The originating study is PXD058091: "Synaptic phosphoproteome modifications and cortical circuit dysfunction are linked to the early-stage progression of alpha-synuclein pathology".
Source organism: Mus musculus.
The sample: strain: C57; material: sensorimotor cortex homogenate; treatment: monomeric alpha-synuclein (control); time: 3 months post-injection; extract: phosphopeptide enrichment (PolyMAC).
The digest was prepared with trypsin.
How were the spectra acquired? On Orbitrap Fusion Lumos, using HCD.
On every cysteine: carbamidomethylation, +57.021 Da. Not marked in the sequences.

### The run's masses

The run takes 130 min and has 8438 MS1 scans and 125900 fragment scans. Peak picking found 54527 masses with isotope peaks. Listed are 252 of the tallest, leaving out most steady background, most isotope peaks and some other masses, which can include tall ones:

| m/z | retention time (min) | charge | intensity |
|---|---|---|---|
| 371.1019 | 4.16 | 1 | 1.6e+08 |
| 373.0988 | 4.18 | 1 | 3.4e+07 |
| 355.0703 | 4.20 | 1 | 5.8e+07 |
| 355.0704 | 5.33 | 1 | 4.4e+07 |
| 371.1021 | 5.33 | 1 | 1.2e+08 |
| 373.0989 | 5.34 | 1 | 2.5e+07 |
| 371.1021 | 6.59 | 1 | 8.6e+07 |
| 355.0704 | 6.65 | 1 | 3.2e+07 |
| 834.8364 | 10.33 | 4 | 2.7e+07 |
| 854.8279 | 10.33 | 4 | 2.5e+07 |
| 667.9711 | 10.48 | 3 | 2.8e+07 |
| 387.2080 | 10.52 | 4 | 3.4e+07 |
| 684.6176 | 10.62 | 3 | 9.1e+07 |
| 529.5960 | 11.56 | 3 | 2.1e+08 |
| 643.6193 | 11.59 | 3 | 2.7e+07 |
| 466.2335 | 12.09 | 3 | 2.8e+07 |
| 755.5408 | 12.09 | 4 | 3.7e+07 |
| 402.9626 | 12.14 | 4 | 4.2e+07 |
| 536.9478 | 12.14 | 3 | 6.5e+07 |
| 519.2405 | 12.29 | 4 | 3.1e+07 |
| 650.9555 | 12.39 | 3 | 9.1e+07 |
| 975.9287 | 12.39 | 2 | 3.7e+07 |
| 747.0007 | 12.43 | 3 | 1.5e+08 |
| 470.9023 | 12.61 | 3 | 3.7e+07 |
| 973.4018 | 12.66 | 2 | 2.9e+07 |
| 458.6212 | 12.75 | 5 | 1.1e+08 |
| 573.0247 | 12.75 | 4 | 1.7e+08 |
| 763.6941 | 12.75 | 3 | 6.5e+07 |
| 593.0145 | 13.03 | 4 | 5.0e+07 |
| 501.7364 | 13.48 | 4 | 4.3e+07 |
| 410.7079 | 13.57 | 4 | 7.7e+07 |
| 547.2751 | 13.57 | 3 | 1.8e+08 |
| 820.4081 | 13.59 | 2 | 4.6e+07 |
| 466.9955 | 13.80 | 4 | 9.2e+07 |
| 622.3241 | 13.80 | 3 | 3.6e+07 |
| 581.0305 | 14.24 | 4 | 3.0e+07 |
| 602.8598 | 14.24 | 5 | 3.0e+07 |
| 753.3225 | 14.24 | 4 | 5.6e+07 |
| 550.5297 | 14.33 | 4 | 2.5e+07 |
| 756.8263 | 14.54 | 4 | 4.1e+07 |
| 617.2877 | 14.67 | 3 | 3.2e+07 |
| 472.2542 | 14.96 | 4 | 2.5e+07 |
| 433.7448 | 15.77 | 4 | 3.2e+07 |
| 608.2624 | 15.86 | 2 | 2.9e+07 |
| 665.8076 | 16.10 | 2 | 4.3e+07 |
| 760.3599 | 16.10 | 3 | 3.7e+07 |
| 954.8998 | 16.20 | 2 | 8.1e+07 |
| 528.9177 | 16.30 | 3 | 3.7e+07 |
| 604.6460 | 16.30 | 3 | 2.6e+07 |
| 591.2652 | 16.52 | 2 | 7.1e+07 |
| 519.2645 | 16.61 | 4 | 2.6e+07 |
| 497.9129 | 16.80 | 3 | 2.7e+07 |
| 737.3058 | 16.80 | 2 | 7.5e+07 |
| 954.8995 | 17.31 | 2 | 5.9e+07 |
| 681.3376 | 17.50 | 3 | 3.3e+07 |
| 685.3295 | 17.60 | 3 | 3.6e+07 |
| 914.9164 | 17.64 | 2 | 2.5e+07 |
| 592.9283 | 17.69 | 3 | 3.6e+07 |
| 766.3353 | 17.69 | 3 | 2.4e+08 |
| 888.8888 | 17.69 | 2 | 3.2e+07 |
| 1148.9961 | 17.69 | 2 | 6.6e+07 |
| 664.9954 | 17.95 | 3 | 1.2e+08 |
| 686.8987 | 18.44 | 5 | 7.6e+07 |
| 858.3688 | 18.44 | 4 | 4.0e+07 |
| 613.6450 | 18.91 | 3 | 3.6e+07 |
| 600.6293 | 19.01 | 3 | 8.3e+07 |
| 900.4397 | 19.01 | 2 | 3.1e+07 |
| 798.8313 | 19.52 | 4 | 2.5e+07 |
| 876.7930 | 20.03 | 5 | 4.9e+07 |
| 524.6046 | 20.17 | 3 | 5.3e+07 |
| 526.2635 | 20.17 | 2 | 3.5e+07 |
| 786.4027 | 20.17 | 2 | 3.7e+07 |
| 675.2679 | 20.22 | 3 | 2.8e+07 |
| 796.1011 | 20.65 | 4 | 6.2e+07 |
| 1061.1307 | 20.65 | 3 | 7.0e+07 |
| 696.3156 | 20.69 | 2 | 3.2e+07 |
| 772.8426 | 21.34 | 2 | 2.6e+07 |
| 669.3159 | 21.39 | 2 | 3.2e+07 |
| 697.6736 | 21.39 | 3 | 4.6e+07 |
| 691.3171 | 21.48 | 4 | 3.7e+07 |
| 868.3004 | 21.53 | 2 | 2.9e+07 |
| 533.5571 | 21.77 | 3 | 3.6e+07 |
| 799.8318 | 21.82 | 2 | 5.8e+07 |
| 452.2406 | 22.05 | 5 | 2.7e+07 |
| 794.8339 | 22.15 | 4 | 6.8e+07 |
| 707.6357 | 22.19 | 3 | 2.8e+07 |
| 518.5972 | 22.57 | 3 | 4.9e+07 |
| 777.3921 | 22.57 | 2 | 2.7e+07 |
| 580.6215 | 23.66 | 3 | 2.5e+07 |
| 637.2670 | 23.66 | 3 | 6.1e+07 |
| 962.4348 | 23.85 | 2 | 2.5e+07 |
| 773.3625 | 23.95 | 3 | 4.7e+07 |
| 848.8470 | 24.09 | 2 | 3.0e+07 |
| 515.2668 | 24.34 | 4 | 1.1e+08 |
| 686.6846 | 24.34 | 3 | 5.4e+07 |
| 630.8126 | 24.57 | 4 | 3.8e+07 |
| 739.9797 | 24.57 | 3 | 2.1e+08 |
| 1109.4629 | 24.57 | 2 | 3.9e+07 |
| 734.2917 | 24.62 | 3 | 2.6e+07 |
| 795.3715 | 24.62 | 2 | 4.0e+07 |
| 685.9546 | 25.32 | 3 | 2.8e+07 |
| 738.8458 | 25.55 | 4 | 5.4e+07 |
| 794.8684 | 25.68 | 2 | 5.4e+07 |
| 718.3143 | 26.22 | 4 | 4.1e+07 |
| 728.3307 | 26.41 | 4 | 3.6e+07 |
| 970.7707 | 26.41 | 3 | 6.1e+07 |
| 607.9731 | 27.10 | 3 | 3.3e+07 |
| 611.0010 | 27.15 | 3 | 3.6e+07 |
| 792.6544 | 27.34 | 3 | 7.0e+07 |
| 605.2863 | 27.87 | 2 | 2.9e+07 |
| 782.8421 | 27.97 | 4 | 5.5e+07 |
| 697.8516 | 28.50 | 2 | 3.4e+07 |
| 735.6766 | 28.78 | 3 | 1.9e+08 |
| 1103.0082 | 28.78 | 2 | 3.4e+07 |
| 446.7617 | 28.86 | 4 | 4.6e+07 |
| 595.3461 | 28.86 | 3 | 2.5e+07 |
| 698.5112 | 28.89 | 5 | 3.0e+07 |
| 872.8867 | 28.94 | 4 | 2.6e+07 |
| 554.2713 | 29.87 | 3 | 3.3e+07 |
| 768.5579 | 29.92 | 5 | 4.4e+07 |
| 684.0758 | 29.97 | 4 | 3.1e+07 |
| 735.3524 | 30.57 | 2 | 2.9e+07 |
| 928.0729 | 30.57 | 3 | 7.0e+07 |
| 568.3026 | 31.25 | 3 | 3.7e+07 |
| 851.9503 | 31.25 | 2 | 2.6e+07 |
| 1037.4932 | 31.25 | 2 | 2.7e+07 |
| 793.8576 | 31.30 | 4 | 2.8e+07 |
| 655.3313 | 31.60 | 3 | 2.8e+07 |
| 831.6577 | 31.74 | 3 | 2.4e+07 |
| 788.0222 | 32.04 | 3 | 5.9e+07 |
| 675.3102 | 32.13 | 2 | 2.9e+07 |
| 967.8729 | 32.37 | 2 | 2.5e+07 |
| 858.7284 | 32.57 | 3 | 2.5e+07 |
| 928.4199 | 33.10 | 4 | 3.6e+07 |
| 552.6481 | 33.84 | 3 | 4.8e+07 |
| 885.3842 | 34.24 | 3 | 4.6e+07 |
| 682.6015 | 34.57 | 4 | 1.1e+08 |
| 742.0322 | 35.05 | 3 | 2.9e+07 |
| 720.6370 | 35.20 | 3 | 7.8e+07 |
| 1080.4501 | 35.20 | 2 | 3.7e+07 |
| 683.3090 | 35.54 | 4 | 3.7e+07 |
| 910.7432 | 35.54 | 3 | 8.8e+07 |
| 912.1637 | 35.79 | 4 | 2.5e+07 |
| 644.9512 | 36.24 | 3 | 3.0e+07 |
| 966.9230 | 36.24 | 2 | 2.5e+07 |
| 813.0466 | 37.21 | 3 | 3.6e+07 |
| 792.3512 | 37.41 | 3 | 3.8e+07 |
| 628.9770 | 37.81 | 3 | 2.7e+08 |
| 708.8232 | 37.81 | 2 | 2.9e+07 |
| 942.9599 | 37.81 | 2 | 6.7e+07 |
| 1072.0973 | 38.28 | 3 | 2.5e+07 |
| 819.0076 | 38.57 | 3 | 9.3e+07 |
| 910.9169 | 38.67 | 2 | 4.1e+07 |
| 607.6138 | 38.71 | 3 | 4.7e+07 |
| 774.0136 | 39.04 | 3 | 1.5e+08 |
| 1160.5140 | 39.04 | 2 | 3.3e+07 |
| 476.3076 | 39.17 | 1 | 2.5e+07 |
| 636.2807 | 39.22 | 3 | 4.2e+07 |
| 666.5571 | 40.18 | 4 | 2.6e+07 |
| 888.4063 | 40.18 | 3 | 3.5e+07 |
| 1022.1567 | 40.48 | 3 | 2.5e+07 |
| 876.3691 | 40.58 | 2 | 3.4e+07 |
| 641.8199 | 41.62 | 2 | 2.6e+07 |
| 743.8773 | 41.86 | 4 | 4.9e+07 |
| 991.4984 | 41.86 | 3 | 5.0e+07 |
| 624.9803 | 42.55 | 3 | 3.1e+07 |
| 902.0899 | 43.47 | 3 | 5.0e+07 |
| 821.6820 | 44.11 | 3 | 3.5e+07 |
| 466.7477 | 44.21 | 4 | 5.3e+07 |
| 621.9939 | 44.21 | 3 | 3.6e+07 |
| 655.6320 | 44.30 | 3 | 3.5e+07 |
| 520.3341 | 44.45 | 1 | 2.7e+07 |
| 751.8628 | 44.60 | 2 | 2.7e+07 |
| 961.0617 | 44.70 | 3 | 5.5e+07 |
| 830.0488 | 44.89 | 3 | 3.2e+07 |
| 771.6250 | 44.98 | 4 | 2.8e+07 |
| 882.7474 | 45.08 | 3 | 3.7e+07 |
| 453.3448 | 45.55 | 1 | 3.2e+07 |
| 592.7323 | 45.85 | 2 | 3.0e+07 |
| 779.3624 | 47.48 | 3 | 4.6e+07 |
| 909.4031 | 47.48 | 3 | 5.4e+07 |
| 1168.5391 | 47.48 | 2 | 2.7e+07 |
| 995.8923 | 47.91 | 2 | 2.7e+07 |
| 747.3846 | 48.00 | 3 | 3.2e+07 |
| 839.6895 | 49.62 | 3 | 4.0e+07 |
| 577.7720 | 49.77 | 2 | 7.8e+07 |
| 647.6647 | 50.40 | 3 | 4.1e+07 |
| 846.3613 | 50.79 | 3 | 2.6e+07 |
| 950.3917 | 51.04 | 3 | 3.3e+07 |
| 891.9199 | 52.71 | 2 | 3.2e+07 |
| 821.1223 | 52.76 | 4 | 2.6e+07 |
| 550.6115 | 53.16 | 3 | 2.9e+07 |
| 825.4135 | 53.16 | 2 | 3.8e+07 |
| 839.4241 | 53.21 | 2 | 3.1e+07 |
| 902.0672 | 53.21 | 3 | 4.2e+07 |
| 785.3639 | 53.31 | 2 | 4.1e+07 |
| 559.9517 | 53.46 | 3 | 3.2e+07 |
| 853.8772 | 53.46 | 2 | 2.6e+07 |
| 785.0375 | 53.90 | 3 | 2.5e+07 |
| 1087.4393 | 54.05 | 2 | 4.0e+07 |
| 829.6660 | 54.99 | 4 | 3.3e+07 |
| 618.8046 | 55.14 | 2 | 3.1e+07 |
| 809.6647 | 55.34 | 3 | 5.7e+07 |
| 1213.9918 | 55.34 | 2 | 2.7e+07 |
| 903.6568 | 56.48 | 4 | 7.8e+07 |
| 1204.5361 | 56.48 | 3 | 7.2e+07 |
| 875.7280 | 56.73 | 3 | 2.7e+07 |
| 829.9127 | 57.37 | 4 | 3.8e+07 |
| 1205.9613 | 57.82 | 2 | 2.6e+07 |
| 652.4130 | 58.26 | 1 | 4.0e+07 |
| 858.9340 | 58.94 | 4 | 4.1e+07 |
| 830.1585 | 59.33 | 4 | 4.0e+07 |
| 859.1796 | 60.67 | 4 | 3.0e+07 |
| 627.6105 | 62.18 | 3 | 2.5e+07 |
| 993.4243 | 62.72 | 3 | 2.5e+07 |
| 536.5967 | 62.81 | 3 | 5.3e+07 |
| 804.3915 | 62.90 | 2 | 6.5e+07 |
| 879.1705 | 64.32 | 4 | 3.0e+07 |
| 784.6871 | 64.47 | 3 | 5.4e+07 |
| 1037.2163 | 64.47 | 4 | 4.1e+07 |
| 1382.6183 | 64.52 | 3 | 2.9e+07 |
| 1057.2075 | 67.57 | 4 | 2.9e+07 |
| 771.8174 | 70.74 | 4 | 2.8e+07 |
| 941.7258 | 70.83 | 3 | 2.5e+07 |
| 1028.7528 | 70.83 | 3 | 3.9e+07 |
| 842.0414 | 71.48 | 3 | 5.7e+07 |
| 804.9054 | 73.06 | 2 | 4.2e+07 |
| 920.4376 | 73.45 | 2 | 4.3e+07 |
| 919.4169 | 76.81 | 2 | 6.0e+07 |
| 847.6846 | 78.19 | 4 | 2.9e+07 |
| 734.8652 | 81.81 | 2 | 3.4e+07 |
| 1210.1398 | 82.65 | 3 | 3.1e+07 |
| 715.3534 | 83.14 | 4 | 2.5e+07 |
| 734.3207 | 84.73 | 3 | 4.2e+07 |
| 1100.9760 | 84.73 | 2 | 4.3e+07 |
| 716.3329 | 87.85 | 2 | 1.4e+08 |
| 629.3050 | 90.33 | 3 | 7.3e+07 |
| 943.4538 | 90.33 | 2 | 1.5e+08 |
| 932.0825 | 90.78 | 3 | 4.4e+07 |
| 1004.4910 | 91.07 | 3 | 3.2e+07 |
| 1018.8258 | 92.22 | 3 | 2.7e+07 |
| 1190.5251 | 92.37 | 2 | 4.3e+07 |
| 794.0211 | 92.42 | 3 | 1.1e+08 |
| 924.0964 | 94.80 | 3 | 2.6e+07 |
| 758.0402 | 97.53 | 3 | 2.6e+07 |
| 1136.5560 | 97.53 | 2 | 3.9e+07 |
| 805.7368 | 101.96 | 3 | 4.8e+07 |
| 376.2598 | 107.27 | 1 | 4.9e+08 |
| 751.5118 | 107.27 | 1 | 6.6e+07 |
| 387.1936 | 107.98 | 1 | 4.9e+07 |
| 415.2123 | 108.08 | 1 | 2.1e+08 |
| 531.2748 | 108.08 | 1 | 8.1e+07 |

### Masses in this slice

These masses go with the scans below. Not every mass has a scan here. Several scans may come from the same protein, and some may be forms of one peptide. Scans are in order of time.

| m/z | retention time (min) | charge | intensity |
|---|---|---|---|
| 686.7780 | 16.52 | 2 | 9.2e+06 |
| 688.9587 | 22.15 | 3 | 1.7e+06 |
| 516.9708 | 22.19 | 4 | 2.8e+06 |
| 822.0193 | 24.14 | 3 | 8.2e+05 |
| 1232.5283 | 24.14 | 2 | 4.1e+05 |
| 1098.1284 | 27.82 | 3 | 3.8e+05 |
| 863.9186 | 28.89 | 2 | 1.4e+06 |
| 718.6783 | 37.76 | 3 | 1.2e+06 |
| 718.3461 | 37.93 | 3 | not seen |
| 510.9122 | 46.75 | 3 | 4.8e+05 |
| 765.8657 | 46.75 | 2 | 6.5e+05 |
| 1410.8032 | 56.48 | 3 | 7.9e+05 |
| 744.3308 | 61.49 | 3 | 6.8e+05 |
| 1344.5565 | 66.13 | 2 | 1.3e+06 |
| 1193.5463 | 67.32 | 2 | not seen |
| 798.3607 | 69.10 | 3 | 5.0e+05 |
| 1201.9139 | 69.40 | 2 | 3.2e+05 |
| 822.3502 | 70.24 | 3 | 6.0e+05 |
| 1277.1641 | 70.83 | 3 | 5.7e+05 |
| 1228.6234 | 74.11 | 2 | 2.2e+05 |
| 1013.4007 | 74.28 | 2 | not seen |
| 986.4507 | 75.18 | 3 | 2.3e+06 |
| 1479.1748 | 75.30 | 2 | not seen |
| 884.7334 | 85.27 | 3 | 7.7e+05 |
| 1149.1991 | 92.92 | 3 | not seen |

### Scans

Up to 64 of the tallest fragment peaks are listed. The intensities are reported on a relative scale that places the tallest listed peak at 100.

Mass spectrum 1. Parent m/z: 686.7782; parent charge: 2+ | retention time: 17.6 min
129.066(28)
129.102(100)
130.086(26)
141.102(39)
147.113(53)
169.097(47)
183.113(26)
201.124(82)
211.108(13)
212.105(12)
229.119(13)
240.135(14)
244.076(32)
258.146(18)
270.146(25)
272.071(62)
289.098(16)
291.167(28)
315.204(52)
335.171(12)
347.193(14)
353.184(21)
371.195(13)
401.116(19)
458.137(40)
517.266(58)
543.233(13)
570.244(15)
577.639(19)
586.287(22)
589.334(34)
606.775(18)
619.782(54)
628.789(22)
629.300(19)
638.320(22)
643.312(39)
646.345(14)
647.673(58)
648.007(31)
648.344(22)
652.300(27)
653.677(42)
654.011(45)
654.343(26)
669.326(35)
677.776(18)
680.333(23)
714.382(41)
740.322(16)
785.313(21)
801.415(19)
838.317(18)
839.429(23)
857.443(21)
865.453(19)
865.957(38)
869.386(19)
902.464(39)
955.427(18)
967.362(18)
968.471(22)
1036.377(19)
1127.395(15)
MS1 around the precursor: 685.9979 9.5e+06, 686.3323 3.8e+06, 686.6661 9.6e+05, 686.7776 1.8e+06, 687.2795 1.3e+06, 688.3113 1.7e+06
Fragment assignments:
- y1 +K, 147.11
- y3 +GS, 291.17
- y5 +PE, 517.27
- y7 +TS[Phospho], 785.31
- y9 +GI, 955.43
- b2 +QC, 289.10
- y1-H2O, 129.10
- y1-NH3, 130.09
- y6-H3PO4, 586.29
- y9-H3PO4, 857.44
- b2-NH3, 272.07
- b3-NH3, 401.12
- b4-NH3, 458.14
- b5-H2O, 570.24
- precursor-H2O++, 677.78
Top candidate: QCEGITS[Phospho]PEGSK
Confidence: fairly confident, 95%

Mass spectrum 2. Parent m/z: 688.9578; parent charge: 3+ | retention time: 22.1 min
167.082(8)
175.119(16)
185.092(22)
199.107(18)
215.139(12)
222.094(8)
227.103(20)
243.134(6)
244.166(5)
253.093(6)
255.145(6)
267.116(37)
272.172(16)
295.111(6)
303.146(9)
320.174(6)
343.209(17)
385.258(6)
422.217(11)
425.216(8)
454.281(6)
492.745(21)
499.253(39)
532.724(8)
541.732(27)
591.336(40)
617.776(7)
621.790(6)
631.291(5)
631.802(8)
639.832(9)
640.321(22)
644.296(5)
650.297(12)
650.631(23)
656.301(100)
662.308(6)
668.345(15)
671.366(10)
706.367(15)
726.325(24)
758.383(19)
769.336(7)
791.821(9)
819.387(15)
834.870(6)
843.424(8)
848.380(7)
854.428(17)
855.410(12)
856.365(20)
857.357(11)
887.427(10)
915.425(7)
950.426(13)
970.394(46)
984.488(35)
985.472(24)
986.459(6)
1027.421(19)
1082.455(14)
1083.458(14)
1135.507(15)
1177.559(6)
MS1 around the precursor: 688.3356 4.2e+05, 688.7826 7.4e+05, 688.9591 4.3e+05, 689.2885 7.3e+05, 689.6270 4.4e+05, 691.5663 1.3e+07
Fragment assignments:
- y1 +R, 175.12
- y2 +P, 272.17
- y3 +L, 385.26
- y13++, 791.82
- b2 +YR, 320.17
- b5 +YQD, 726.33
- b7 +ED, 970.39
- b8 +G, 1027.42
- y2-NH3, 255.15
- y4-H3PO4, 454.28
- y5-H3PO4, 591.34
- y6-H3PO4, 706.37
- y7-H3PO4, 843.42
- y7-H3PO4++, 422.22
- y9-H3PO4++, 499.25
- b2-NH3, 303.15
- precursor-H3PO4+++, 656.30
Top candidate: YRYQDEDGPHDHS[Phospho]LPR
Confidence: confident, 99%

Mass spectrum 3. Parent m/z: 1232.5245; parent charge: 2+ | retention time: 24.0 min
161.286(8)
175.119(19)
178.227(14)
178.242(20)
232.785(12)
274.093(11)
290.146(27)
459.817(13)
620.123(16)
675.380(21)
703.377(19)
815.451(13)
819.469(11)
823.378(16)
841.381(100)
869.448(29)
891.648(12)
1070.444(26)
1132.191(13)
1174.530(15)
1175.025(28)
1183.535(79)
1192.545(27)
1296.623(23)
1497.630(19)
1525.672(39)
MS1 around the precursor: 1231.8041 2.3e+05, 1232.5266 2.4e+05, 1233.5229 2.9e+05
Fragment assignments:
- y1 +R, 175.12
- y2 +D, 290.15
- y7, 841.38
- y10 +GGD, 1070.44
- y14, 1497.63
- b7, 703.38
- b11, 1192.55
- y7-H2O, 823.38
- b9-H3PO4, 869.45
- b11-H2O, 1174.53
- b13-H3PO4, 1296.62
- b16-H3PO4, 1525.67
- a7, 675.38
- precursor-H3PO4++, 1183.54
Top candidate: RGSTTSIPS[Phospho]PQSDGGDPNQPDDR
Confidence: fairly confident, 85%
Lower-ranked matches: something else (doubtful, 15%)

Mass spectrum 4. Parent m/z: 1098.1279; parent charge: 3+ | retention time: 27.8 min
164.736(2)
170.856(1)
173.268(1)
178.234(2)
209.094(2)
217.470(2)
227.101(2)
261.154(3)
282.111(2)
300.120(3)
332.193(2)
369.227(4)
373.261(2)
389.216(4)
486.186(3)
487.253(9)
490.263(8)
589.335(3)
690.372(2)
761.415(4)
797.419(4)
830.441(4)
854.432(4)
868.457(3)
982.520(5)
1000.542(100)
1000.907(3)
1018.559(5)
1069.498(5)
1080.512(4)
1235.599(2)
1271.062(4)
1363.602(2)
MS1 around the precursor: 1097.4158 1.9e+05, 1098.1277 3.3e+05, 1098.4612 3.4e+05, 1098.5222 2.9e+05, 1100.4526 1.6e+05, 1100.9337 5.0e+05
Fragment assignments:
- y2 +NK, 261.15
- y4 +PE, 487.25
- y8, 797.42
- y9 +A, 868.46
- y26++, 1363.60
- y10-NH3++, 490.26
Top candidate: VS[Phospho]PSDADSTVSEESS[Phospho]ERDAGEKAPAAAPENK isolated at M+1
Confidence: doubtful, 10%
Lower-ranked matches: VS[Phospho]PSDADS[Phospho]TVSEESSERDAGEKAPAAAPENK isolated at M+1 (doubtful, 10%); VS[Phospho]PSDADSTVSEES[Phospho]SERDAGEKAPAAAPENK isolated at M+1 (doubtful, 10%); VS[Phospho]PSDADSTVS[Phospho]EESSERDAGEKAPAAAPENK isolated at M+1 (doubtful, 10%); something else (tentative, 60%)
The site of the modification is ambiguous.

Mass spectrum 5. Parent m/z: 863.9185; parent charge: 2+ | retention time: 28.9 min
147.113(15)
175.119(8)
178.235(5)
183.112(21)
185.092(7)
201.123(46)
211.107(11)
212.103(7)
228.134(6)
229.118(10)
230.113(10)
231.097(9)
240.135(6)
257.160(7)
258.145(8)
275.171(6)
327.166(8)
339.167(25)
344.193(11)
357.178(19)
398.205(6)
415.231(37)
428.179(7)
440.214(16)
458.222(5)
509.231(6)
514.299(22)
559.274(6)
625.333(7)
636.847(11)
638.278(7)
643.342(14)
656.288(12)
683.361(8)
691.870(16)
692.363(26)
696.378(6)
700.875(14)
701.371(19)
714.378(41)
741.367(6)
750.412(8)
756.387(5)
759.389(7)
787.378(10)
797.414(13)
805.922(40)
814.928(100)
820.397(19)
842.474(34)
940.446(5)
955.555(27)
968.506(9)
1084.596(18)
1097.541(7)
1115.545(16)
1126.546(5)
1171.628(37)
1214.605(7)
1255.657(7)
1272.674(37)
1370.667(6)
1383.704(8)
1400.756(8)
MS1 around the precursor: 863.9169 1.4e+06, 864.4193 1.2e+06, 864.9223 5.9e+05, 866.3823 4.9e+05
Fragment assignments:
- y1 +K, 147.11
- y2 +Q, 275.17
- y8, 940.45
- y12, 1370.67
- b2 +EV, 229.12
- b3 +Q, 357.18
- b4 +T, 458.22
- b7 +SEL, 787.38
- b10 +KAE, 1115.55
- b11 +V, 1214.61
- b12++ +A, 643.34
- y2-H2O, 257.16
- y2-NH3, 258.15
- y3-H3PO4, 344.19
- y4-H3PO4, 415.23
- y5-H3PO4, 514.30
- y7-H3PO4, 714.38
- y8-H3PO4, 842.47
- y9-H3PO4, 955.56
- y10-H3PO4, 1084.60
- y11-H3PO4, 1171.63
- y12-H3PO4, 1272.67
- y12-H3PO4++, 636.85
- y13-H3PO4, 1400.76
- y13-H3PO4++, 700.88
- y14-H3PO4++, 750.41
- b2-H2O, 211.11
- b3-H2O, 339.17
- b4-H2O, 440.21
- b6-H2O, 656.29
- b9-H2O, 968.51
- b10-H2O, 1097.54
- a2, 201.12
- a7, 759.39
- precursor-H3PO4++, 814.93
- internal QT-H2O, 212.10
- internal VQ, 228.13
- internal QT, 230.11
- y13-H3PO4++ isotope, 701.37
Top candidate: EVQTSELKAEVAS[Phospho]QK
Confidence: confident, 99%

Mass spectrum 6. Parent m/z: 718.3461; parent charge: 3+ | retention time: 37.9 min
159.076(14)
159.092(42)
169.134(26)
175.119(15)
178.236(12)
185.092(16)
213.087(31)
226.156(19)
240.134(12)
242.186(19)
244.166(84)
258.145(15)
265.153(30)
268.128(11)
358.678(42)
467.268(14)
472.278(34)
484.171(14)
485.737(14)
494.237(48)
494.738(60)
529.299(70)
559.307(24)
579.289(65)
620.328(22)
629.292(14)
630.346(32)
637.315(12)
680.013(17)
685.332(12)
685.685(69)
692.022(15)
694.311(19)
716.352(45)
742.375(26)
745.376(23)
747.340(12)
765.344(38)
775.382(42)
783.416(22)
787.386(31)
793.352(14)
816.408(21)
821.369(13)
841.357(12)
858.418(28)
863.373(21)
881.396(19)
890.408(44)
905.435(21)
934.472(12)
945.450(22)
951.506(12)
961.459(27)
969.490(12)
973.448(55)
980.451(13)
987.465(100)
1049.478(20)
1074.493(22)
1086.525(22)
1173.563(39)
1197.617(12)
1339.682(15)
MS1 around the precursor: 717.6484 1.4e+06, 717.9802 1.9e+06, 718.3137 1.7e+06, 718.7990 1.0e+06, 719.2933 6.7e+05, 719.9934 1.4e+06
Fragment assignments:
- y1 +R, 175.12
- y5, 579.29
- y6 +H, 716.35
- y6++, 358.68
- y7 +A, 787.39
- y8 +A, 858.42
- y9 +D, 973.45
- y10 +I, 1086.53
- y11 +S, 1173.56
- b7, 881.40
- b8 +V, 980.45
- b4-H3PO4, 467.27
- b7-H3PO4, 783.42
- b7-H2O, 863.37
- b9-H2O, 1049.48
- b11-H3PO4, 1197.62
- b13-H3PO4, 1339.68
- precursor-H3PO4+++, 685.69
Top candidate: RIS[Phospho]QTSQVSIDAAHGYSPR
Confidence: leaning, 75%
Lower-ranked matches: RISQT[Phospho]SQVSIDAAHGYSPR (doubtful, 20%)
The site of the modification is ambiguous.

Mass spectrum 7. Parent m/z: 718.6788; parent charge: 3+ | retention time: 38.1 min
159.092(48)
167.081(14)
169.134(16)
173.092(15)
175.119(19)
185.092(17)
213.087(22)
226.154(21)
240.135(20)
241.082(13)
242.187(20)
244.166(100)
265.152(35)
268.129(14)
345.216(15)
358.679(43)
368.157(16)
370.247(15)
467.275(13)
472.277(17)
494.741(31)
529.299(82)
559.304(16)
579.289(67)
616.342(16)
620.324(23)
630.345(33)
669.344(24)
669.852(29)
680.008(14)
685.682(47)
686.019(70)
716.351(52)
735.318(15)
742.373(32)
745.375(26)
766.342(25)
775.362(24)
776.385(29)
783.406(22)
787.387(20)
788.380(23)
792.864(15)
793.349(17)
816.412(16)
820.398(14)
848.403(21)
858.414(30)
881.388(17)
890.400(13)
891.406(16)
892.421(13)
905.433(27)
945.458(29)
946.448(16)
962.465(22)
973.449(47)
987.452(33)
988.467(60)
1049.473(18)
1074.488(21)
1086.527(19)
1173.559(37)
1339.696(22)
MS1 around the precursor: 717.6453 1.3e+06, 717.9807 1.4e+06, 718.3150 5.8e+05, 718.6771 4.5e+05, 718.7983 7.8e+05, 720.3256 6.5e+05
Fragment assignments:
- y1 +R, 175.12
- y5, 579.29
- y6 +H, 716.35
- y6++, 358.68
- y7 +A, 787.39
- y8 +A, 858.41
- y9 +D, 973.45
- y10 +I, 1086.53
- y11 +S, 1173.56
- b7, 881.39
- b4-H3PO4, 467.28
- b6-H2O, 735.32
- b6-H2O++, 368.16
- b7-H3PO4, 783.41
- b9-H2O, 1049.47
- b13-H3PO4, 1339.70
- precursor-H3PO4+++, 685.68
- precursor-H3PO4+++ isotope, 686.02
Top candidate: RIS[Phospho]QTSQVSIDAAHGYSPR isolated at M+1
Confidence: fairly confident, 85%
Lower-ranked matches: RISQT[Phospho]SQVSIDAAHGYSPR isolated at M+1 (doubtful, 10%)
The site of the modification is ambiguous.

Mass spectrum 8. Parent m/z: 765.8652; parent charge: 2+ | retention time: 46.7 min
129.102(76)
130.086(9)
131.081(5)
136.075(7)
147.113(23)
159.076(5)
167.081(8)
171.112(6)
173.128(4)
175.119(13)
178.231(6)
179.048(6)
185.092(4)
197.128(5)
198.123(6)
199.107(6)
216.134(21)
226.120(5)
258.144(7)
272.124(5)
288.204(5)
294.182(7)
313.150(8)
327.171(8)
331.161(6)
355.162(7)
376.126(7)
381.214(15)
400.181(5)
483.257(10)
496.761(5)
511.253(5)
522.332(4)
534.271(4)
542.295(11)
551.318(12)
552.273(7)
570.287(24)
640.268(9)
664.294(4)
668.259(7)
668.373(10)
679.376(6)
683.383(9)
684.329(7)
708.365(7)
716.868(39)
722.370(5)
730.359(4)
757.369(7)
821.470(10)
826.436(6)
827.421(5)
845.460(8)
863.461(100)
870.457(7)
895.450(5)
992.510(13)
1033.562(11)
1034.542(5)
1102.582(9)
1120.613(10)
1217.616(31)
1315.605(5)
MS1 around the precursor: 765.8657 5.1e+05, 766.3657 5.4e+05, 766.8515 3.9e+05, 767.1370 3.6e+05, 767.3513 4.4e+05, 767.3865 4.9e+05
Fragment assignments:
- y1 +K, 147.11
- y2 +F, 294.18
- y3 +S, 381.21
- y5 +GL, 551.32
- y6 +Q, 679.38
- y8 +PS, 863.46
- y10 +GL, 1033.56
- b2 +SK, 216.13
- b3 +D, 331.16
- b6 +S[Phospho]GL, 668.26
- y1-H2O, 129.10
- y1-NH3, 130.09
- y11-H3PO4, 1102.58
- y12-H3PO4, 1217.62
- b2-H2O, 198.12
- b2-NH3, 199.11
- b3-H2O, 313.15
- b4-H3PO4, 400.18
- b6-H3PO4, 570.29
- a6, 640.27
- precursor-H3PO4++, 716.87
- internal PS-H2O, 167.08
- internal GL, 171.11
- internal PS, 185.09
- internal GLS, 258.14
- internal PSQGL, 483.26
Top candidate: SKDS[Phospho]GLPSQGLSFK
Confidence: confident, 99%

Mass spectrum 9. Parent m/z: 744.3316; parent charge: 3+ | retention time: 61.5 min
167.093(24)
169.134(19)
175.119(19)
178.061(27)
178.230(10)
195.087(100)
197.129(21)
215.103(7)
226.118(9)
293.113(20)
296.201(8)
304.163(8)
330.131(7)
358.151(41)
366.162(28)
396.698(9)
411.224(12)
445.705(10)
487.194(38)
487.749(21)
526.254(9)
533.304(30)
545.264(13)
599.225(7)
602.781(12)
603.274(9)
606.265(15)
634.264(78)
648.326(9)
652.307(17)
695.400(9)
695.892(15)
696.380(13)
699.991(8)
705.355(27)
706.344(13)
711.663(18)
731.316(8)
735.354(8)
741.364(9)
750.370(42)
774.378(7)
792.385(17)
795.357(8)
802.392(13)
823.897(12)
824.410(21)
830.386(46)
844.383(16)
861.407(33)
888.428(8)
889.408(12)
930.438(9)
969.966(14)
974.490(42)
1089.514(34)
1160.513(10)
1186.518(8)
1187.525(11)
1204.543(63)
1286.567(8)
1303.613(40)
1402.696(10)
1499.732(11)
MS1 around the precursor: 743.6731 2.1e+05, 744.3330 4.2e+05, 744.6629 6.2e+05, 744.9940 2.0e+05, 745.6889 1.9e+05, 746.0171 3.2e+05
Fragment assignments:
- y1 +R, 175.12
- y2 +E, 304.16
- y4 +TK, 533.30
- y5 +D, 648.33
- y6 +G, 705.36
- y7 +S, 792.39
- y7++, 396.70
- b2 +GH, 195.09
- b3 +Y, 358.15
- b4 +E, 487.19
- b5 +F, 634.26
- b6 +P, 731.32
- b6++, 366.16
- b7 +V, 830.39
- y7-H2O, 774.38
- y8-H3PO4, 861.41
- y9-H3PO4, 974.49
- y9-H3PO4++, 487.75
- y10-H3PO4, 1089.51
- y10-H3PO4++, 545.26
- y11-H3PO4, 1204.54
- y11-H3PO4++, 602.78
- y12-H3PO4, 1303.61
- y12-H3PO4++, 652.31
- y13-H3PO4, 1402.70
- y14-H3PO4, 1499.73
- y14-H3PO4++, 750.37
- y15-H3PO4++, 823.90
- y16-H3PO4++, 888.43
- y17-H3PO4++, 969.97
- a2, 167.09
- a5, 606.27
- a7, 802.39
- precursor-H3PO4+++, 711.66
- internal PV-CO, 169.13
- internal PV, 197.13
- internal VD, 215.10
- internal YE, 293.11
- internal VDD, 330.13
- internal PVVD, 411.22
- internal PVVDD, 526.25
Top candidate: GHYEFPVVDDLS[Phospho]SGDTKER
Confidence: confident, 98%

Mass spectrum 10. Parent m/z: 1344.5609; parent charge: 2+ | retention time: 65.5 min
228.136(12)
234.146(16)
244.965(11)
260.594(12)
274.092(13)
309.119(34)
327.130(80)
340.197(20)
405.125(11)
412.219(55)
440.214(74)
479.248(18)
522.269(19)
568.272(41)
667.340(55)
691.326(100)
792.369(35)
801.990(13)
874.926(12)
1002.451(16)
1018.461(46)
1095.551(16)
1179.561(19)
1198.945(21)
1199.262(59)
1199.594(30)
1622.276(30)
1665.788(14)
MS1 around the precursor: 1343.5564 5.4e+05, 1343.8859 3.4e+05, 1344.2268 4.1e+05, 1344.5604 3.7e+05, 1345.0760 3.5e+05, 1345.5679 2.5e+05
Fragment assignments:
- y2 +SK, 234.15
- y5 +SSA, 479.25
- y7 +PD, 691.33
- y8 +T, 792.37
- y10 +PE, 1018.46
- b3 +[Gln->pyro-Glu]-QSQ, 327.13
- b4 +I, 440.21
- b5 +Q, 568.27
- b6 +V, 667.34
- b3-H2O, 309.12
- a4, 412.22
- internal QV, 228.14
Top candidate: [Gln->pyro-Glu]-QSQIQVFEDGADTTS[Phospho]PETPDSSASK
Confidence: leaning, 75%
Lower-ranked matches: [Gln->pyro-Glu]-QSQIQVFEDGADT[Phospho]TSPETPDSSASK (doubtful, 10%); [Gln->pyro-Glu]-QSQIQVFEDGADTT[Phospho]SPETPDSSASK (doubtful, 5%)
The site of the modification is ambiguous.

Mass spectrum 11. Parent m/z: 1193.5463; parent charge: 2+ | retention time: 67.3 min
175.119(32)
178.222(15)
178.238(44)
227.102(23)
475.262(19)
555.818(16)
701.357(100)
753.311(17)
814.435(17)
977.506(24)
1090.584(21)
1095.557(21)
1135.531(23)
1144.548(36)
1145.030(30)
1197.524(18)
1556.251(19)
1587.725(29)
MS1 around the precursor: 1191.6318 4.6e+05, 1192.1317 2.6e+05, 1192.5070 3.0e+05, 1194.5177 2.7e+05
Fragment assignments:
- y1 +R, 175.12
- y4 +AQT, 475.26
- y6 +PE, 701.36
- y7 +I, 814.44
- y8 +Y, 977.51
- y9 +I, 1090.58
- b8-H3PO4, 753.31
- internal PE, 227.10
Top candidate: HS[Phospho]SATESADSIEIYIPEAQTR isolated at M+1
Confidence: doubtful, 25%
Lower-ranked matches: HSS[Phospho]ATESADSIEIYIPEAQTR isolated at M+1 (doubtful, 20%); HSSATES[Phospho]ADSIEIYIPEAQTR isolated at M+1 (doubtful, 15%); HSSAT[Phospho]ESADSIEIYIPEAQTR isolated at M+1 (doubtful, 10%); something else (doubtful, 30%)
The site of the modification is ambiguous.

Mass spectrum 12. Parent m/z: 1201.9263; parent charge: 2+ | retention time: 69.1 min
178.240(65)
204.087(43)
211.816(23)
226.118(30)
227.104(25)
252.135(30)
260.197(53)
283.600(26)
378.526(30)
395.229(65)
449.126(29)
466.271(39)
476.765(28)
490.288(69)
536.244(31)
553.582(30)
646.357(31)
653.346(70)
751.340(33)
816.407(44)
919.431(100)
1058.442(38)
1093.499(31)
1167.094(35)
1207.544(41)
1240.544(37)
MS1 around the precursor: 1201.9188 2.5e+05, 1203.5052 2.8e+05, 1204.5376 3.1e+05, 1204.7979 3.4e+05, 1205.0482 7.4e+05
Fragment assignments:
- y2 +IK, 260.20
- y4 +TE, 490.29
- y5 +Y, 653.35
- y6 +Y, 816.41
- y9 +EDF, 1207.54
Top candidate: VGES[Phospho]DCS[Phospho]DGEEDFYYTEIK
Confidence: fairly confident, 90%

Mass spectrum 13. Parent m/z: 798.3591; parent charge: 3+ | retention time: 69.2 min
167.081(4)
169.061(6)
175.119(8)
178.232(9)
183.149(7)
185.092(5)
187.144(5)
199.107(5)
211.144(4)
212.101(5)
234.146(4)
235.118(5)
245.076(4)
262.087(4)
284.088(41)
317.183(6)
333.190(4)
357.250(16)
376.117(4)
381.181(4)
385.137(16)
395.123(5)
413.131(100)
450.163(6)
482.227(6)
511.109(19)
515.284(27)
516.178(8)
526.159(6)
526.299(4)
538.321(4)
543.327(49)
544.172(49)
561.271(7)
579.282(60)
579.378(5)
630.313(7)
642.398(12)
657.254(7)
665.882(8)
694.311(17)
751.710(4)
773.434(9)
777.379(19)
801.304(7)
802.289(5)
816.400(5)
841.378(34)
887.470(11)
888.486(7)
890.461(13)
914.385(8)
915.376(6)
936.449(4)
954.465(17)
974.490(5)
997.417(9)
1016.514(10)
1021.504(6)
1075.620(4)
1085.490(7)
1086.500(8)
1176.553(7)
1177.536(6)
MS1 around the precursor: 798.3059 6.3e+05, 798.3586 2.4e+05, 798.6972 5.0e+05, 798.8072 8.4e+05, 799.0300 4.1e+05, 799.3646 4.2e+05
Fragment assignments:
- y1 +R, 175.12
- y3 +AS, 333.19
- y5 +PL, 543.33
- y6 +V, 642.40
- y7 +M, 773.43
- y8 +N, 887.47
- y9 +E, 1016.51
- y10 +C, 1176.55
- b6, 801.30
- b7 +L, 914.39
- y5-NH3, 526.30
- b7-H3PO4, 816.40
- b8-H2O, 997.42
Top candidate: TRS[Phospho]FDNLTTTCENMVPLASR
Confidence: tentative, 60%
Lower-ranked matches: T[Phospho]RSFDNLTTTCENMVPLASR (tentative, 40%)
The site of the modification is ambiguous.

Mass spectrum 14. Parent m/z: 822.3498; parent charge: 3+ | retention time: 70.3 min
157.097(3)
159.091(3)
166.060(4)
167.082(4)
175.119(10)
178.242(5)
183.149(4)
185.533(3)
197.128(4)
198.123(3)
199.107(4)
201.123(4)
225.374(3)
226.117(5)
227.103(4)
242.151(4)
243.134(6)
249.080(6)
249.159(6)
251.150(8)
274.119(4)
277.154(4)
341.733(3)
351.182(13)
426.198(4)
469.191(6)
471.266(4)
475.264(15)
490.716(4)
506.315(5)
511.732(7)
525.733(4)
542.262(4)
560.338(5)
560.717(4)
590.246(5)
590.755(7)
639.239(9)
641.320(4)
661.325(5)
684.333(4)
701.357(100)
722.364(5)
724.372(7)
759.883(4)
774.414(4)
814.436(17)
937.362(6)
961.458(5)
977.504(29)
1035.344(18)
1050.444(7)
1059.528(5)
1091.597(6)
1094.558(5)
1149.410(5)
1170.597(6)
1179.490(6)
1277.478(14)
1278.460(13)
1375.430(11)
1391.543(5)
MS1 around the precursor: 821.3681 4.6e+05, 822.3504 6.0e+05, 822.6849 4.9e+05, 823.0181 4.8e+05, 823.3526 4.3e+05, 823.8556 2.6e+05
Fragment assignments:
- y1 +R, 175.12
- y4 +AQT, 475.26
- y6 +PE, 701.36
- y6++, 351.18
- y7 +I, 814.44
- y8 +Y, 977.50
- y6-NH3, 684.33
- b10-H3PO4, 1035.34
- b12-H3PO4, 1277.48
- b12-H3PO4++, 639.24
- internal PE-CO, 199.11
- internal PE, 227.10
- internal IE, 243.13
- internal IY-CO, 249.16
- internal IY, 277.15
- internal PEAQ, 426.20
Top candidate: HS[Phospho]SATESADS[Phospho]IEIYIPEAQTR
Confidence: doubtful, 20%
Lower-ranked matches: HSS[Phospho]ATESADS[Phospho]IEIYIPEAQTR (doubtful, 15%); HSSATES[Phospho]ADS[Phospho]IEIYIPEAQTR (doubtful, 10%); HSSAT[Phospho]ESADS[Phospho]IEIYIPEAQTR (doubtful, 10%); something else (tentative, 45%)
The site of the modification is ambiguous.

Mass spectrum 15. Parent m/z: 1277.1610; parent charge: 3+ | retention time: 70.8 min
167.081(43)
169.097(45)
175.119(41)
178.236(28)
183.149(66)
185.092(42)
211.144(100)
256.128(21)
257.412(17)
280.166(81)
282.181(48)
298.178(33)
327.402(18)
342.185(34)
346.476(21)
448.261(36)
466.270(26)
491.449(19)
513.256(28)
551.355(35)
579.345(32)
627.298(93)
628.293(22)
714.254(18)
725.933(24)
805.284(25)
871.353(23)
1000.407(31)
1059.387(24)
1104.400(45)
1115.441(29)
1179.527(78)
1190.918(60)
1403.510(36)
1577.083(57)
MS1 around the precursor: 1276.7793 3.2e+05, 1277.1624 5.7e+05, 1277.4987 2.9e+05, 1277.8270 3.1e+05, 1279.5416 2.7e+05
Fragment assignments:
- y1 +R, 175.12
- y4 +SHN, 513.26
- y5 +N, 627.30
- y7 +ED, 871.35
- y8 +E, 1000.41
- y11 +CEN, 1403.51
- b2 +LP, 211.14
- b3 +A, 282.18
- b5 +PS, 466.27
- b6 +L, 579.35
- y18-H3PO4++, 1104.40
- b5-H2O, 448.26
- a2, 183.15
- a6, 551.36
- internal PS-H2O, 167.08
- internal PA, 169.10
- internal PS, 185.09
- internal APS, 256.13
- internal PSL-H2O, 280.17
- internal PSL, 298.18
- internal PLM, 342.19
Top candidate: LPAPSLPLMMEGNGN[Deamidated]GHEHCS[Phospho]DCENEEDNSHNR isolated at M+1
Confidence: leaning, 70%
Lower-ranked matches: LPAPSLPLMMEGN[Deamidated]GNGHEHCS[Phospho]DCENEEDNSHNR isolated at M+1 (doubtful, 15%); something else (doubtful, 15%)

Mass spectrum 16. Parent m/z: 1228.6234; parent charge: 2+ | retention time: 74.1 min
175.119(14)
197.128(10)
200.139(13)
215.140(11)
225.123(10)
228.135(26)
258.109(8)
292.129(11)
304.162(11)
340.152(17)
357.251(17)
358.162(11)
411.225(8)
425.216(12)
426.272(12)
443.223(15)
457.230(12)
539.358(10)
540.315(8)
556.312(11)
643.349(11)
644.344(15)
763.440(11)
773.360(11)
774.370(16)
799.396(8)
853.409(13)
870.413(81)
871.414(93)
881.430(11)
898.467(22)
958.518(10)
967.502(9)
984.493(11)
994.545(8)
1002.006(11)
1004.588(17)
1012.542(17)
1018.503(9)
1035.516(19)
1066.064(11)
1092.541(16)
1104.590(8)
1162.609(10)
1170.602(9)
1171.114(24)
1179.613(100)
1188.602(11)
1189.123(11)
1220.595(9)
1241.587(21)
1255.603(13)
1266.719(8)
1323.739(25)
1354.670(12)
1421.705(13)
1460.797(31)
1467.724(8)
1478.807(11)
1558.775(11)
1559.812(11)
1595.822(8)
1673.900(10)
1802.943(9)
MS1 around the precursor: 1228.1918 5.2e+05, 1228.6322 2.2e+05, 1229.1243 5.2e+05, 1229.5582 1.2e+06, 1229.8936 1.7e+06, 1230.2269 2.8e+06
Fragment assignments:
- y3 +PLK, 357.25
- y12, 1421.71
- y13 +H, 1558.78
- b2 +NL, 228.14
- b4 +SQ, 443.22
- b5 +I, 556.31
- b7 +EN, 799.40
- b8 +V, 898.47
- b9 +H, 1035.52
- b10 +G, 1092.54
- b11 +Y, 1255.60
- b12 +V, 1354.67
- b14 +LQ, 1595.82
- y4-H3PO4, 426.27
- y5-H3PO4, 539.36
- y7-H3PO4, 763.44
- y9-H3PO4, 1004.59
- y11-H3PO4, 1266.72
- y12-H3PO4, 1323.74
- y13-H3PO4, 1460.80
- y15-H3PO4, 1673.90
- y16-H3PO4, 1802.94
- y17-H3PO4++, 958.52
- y19-H3PO4++, 1066.06
- y20-H2O++, 1162.61
- b4-H2O, 425.22
- b8-NH3, 881.43
- b9-NH3, 1018.50
- a2, 200.14
- precursor-H3PO4++, 1179.61
Top candidate: NLSQIENVHGYVLQSHIS[Phospho]PLK
Confidence: confident, 98%

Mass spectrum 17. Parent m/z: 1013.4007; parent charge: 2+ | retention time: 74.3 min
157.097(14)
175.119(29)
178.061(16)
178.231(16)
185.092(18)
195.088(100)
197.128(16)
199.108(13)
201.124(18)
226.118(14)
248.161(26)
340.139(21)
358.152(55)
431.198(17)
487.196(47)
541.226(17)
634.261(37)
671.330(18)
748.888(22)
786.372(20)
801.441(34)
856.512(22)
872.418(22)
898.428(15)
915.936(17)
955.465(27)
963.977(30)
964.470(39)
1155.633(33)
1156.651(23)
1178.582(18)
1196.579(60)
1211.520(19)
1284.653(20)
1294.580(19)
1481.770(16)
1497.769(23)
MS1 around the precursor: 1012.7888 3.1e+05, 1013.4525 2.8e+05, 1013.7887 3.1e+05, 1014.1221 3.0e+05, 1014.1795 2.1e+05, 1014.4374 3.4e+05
Against scan 9, this peptide measures about 205.19 Da lighter. Shared peaks include scan 9's b2, b3, b4 and b5.
Fragment assignments:
- y2 +TK, 248.16
- b2 +GH, 195.09
- b3 +Y, 358.15
- b4 +E, 487.20
- b5 +F, 634.26
- b3-H2O, 340.14
Top candidate: GHYEFPVVDDLS[Phospho]S[Phospho]GDTK
Confidence: fairly confident, 85%
Lower-ranked matches: something else (doubtful, 15%)

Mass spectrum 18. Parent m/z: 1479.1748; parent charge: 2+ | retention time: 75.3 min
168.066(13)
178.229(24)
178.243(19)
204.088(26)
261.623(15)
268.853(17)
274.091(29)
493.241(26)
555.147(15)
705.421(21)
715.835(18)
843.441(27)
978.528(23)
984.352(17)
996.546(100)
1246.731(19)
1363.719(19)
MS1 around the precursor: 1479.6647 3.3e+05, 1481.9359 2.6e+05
Fragment assignments:
- y7, 705.42
- y10 +PGH, 996.55
- b9, 843.44
- y10-H2O, 978.53
- b6-NH3, 493.24
Top candidate: GLQGPGLGYPTS[Phospho]S[Phospho]TEDLQPGHSSASLIK
Confidence: doubtful, 15%
Lower-ranked matches: GLQGPGLGYPT[Phospho]SS[Phospho]TEDLQPGHSSASLIK (doubtful, 10%); GLQGPGLGYPT[Phospho]S[Phospho]STEDLQPGHSSASLIK (doubtful, 10%); GLQGPGLGYPTS[Phospho]ST[Phospho]EDLQPGHSSASLIK (doubtful, 10%); something else (tentative, 55%)
The site of the modification is ambiguous.

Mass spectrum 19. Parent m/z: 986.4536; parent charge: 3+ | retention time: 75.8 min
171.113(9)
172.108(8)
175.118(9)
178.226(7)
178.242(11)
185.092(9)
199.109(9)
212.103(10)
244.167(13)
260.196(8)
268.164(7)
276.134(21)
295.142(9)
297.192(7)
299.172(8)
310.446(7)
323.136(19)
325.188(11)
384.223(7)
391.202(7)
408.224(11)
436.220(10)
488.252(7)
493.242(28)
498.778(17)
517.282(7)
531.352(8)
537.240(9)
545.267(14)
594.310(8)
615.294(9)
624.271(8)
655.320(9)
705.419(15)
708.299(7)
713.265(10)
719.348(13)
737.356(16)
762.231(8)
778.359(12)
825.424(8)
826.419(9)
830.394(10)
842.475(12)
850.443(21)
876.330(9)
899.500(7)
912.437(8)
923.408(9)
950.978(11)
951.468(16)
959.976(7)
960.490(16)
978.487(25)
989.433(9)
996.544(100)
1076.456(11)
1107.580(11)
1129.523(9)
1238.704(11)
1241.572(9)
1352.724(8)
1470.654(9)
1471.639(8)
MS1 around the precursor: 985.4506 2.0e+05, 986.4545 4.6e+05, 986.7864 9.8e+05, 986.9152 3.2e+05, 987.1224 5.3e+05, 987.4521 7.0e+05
Fragment assignments:
- y2 +IK, 260.20
- y5 +ASL, 531.35
- y7 +SS, 705.42
- y8 +H, 842.48
- y9 +G, 899.50
- y10 +P, 996.54
- y10++, 498.78
- y13 +DLQ, 1352.72
- b2 +GL, 171.11
- b3 +Q, 299.17
- y11-NH3, 1107.58
- b5-NH3, 436.22
- b6-NH3, 493.24
- b9-H2O, 825.42
- b9-NH3, 826.42
- internal GPG, 212.10
- internal PGL, 268.16
- internal GPGL, 325.19
- internal PGLGY, 488.25
- internal PGHSSA, 537.24
Top candidate: GLQGPGLGYPTS[Phospho]S[Phospho]TEDLQPGHSSASLIK
Confidence: doubtful, 25%
Lower-ranked matches: GLQGPGLGY[Phospho]PTSS[Phospho]TEDLQPGHSSASLIK (doubtful, 20%); GLQGPGLGYPT[Phospho]SS[Phospho]TEDLQPGHSSASLIK (doubtful, 10%); GLQGPGLGYPTS[Phospho]ST[Phospho]EDLQPGHSSASLIK (doubtful, 10%); something else (doubtful, 35%)
The site of the modification is ambiguous.

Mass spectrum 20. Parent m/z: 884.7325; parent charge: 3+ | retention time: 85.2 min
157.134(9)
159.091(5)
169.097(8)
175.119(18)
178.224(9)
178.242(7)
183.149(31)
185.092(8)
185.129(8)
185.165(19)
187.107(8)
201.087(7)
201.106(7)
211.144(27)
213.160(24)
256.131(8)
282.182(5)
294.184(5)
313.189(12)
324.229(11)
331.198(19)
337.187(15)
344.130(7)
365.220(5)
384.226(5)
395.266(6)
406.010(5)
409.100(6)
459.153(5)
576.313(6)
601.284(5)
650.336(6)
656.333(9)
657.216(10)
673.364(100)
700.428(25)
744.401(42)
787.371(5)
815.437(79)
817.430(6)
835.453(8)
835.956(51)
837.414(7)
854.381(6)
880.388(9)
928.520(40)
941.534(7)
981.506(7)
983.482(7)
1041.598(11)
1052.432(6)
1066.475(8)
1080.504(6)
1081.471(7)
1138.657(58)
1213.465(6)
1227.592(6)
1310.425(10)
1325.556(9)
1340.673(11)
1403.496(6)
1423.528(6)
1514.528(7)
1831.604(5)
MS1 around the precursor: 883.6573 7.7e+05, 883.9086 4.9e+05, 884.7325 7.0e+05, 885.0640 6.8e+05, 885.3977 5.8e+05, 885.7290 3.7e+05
Fragment assignments:
- y1 +R, 175.12
- y6, 576.31
- y7 +P, 673.36
- y7++, 337.19
- y8 +A, 744.40
- y9 +A, 815.44
- y10 +L, 928.52
- y11 +L, 1041.60
- y12 +P, 1138.66
- b2 +AI, 185.13
- b3 +Q, 313.19
- b4 +A, 384.23
- b6 +GC, 601.28
- b13, 1514.53
- y7-NH3, 656.33
- a2, 157.13
- internal AP, 169.10
- internal LP-CO, 183.15
- internal SV, 187.11
- internal LP, 211.14
- internal PAS, 256.13
- internal LPL, 324.23
- internal PLLA, 395.27
Top candidate: AIQAGCS[Phospho]QDDDCLPLLAAPASVSGR
Confidence: confident, 99%

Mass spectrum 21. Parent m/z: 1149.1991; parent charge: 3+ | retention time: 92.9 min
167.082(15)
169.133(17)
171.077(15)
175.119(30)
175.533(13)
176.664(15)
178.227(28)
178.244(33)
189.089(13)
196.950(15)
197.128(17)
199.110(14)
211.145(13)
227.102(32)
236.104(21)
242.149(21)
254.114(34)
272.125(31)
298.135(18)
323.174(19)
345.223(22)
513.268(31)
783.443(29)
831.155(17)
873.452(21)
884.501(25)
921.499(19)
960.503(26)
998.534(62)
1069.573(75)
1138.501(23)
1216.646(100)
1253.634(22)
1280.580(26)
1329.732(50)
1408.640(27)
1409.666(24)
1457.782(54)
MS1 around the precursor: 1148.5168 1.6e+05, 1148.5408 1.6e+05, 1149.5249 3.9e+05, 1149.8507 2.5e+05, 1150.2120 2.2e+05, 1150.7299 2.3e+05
Fragment assignments:
- y1 +R, 175.12
- y3 +GI, 345.22
- y7, 783.44
- y8 +T, 884.50
- y9 +N, 998.53
- y10 +A, 1069.57
- y11 +F, 1216.65
- y12 +I, 1329.73
- y13 +Q, 1457.78
- y17++, 921.50
- y26-H3PO4++, 1409.67
- internal TS-H2O, 171.08
- internal TS, 189.09
- internal LQ, 242.15
- internal PSS-H2O, 254.11
- internal PSS, 272.13
- internal PSSIQ, 513.27
Top candidate: [Acetyl]-MDLKES[Phospho]PSEGS[Phospho]LQPSSIQIFANTSTLHGIR
Confidence: tentative, 40%
Lower-ranked matches: [Acetyl]-MDLKES[Phospho]PS[Phospho]EGSLQPSSIQIFANTSTLHGIR (doubtful, 35%); [Acetyl]-MDLKESPS[Phospho]EGS[Phospho]LQPSSIQIFANTSTLHGIR (doubtful, 5%); something else (doubtful, 20%)
The site of the modification is ambiguous.

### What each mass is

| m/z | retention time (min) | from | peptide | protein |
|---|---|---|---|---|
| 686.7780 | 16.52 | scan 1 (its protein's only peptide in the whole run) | QCEGITS[Phospho]PEGSK | Ppme1 (rests on one peptide) |
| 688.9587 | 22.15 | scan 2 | YRYQDEDGPHDHS[Phospho]LPR | Dlg2 |
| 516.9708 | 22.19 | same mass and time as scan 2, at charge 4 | YRYQDEDGPHDHS[Phospho]LPR | Dlg2 |
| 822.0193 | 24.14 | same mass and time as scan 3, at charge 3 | RGSTTSIPS[Phospho]PQSDGGDPNQPDDR | Mb21d2 |
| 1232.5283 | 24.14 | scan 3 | RGSTTSIPS[Phospho]PQSDGGDPNQPDDR | Mb21d2 |
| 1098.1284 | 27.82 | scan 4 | VS[Phospho]PSDADSTVSEESS[Phospho]ERDAGEKAPAAAPENK isolated at M+1 (only a guess) | Kiaa1549, if the peptide is right |
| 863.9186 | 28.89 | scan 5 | EVQTSELKAEVAS[Phospho]QK | Epb41l2 |
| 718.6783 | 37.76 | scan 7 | RIS[Phospho]QTSQVSIDAAHGYSPR isolated at M+1 (site uncertain) | Ryr2 |
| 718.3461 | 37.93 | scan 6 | RIS[Phospho]QTSQVSIDAAHGYSPR (site uncertain) | Ryr2 |
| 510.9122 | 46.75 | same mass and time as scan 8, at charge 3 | SKDS[Phospho]GLPSQGLSFK | Dlg2 |
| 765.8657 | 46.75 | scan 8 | SKDS[Phospho]GLPSQGLSFK | Dlg2 |
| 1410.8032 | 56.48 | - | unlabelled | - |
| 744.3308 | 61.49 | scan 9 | GHYEFPVVDDLS[Phospho]SGDTKER | Kiaa1549 |
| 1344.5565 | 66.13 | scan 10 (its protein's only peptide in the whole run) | [Gln->pyro-Glu]-QSQIQVFEDGADTTS[Phospho]PETPDSSASK (site uncertain) | Dctn1 (rests on one peptide) |
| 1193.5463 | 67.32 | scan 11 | HS[Phospho]SATESADSIEIYIPEAQTR isolated at M+1 (only a guess) | Dlgap3, if the peptide is right |
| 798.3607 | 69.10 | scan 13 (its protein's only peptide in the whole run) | TRS[Phospho]FDNLTTTCENMVPLASR (site uncertain) | Mtmr3 (rests on one peptide) |
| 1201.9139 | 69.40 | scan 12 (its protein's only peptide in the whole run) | VGES[Phospho]DCS[Phospho]DGEEDFYYTEIK | Znf704 (rests on one peptide) |
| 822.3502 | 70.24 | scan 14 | HS[Phospho]SATESADS[Phospho]IEIYIPEAQTR (only a guess) | Dlgap3, if the peptide is right |
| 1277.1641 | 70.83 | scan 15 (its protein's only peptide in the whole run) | LPAPSLPLMMEGNGN[Deamidated]GHEHCS[Phospho]DCENEEDNSHNR isolated at M+1 (uncertain) | Nmt1 (rests on one peptide) |
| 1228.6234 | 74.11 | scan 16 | NLSQIENVHGYVLQSHIS[Phospho]PLK | Dlg2 |
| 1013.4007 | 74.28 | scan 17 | GHYEFPVVDDLS[Phospho]S[Phospho]GDTK | Kiaa1549 |
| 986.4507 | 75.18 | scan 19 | GLQGPGLGYPTS[Phospho]S[Phospho]TEDLQPGHSSASLIK (only a guess) | Kiaa1549, if the peptide is right |
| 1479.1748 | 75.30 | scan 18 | GLQGPGLGYPTS[Phospho]S[Phospho]TEDLQPGHSSASLIK (only a guess) | Kiaa1549, if the peptide is right |
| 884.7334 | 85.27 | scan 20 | AIQAGCS[Phospho]QDDDCLPLLAAPASVSGR | Dlgap3 |
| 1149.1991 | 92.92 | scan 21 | [Acetyl]-MDLKES[Phospho]PSEGS[Phospho]LQPSSIQIFANTSTLHGIR (site uncertain) | Asic2 |

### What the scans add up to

- Scans 2, 8 and 16: 3 peptides of Disks large homolog 2 (Dlg2, Q91XM9). These scans cover residues 16-31, 48-68 and 550-563 of its 852 residues.
- Scans 9 and 17: 2 peptides of UPF0606 protein KIAA1549 (Kiaa1549, Q68FD9). These scans cover residues 1532-1550 of its 1940 residues. Scans 4, 18 and 19 may belong here too.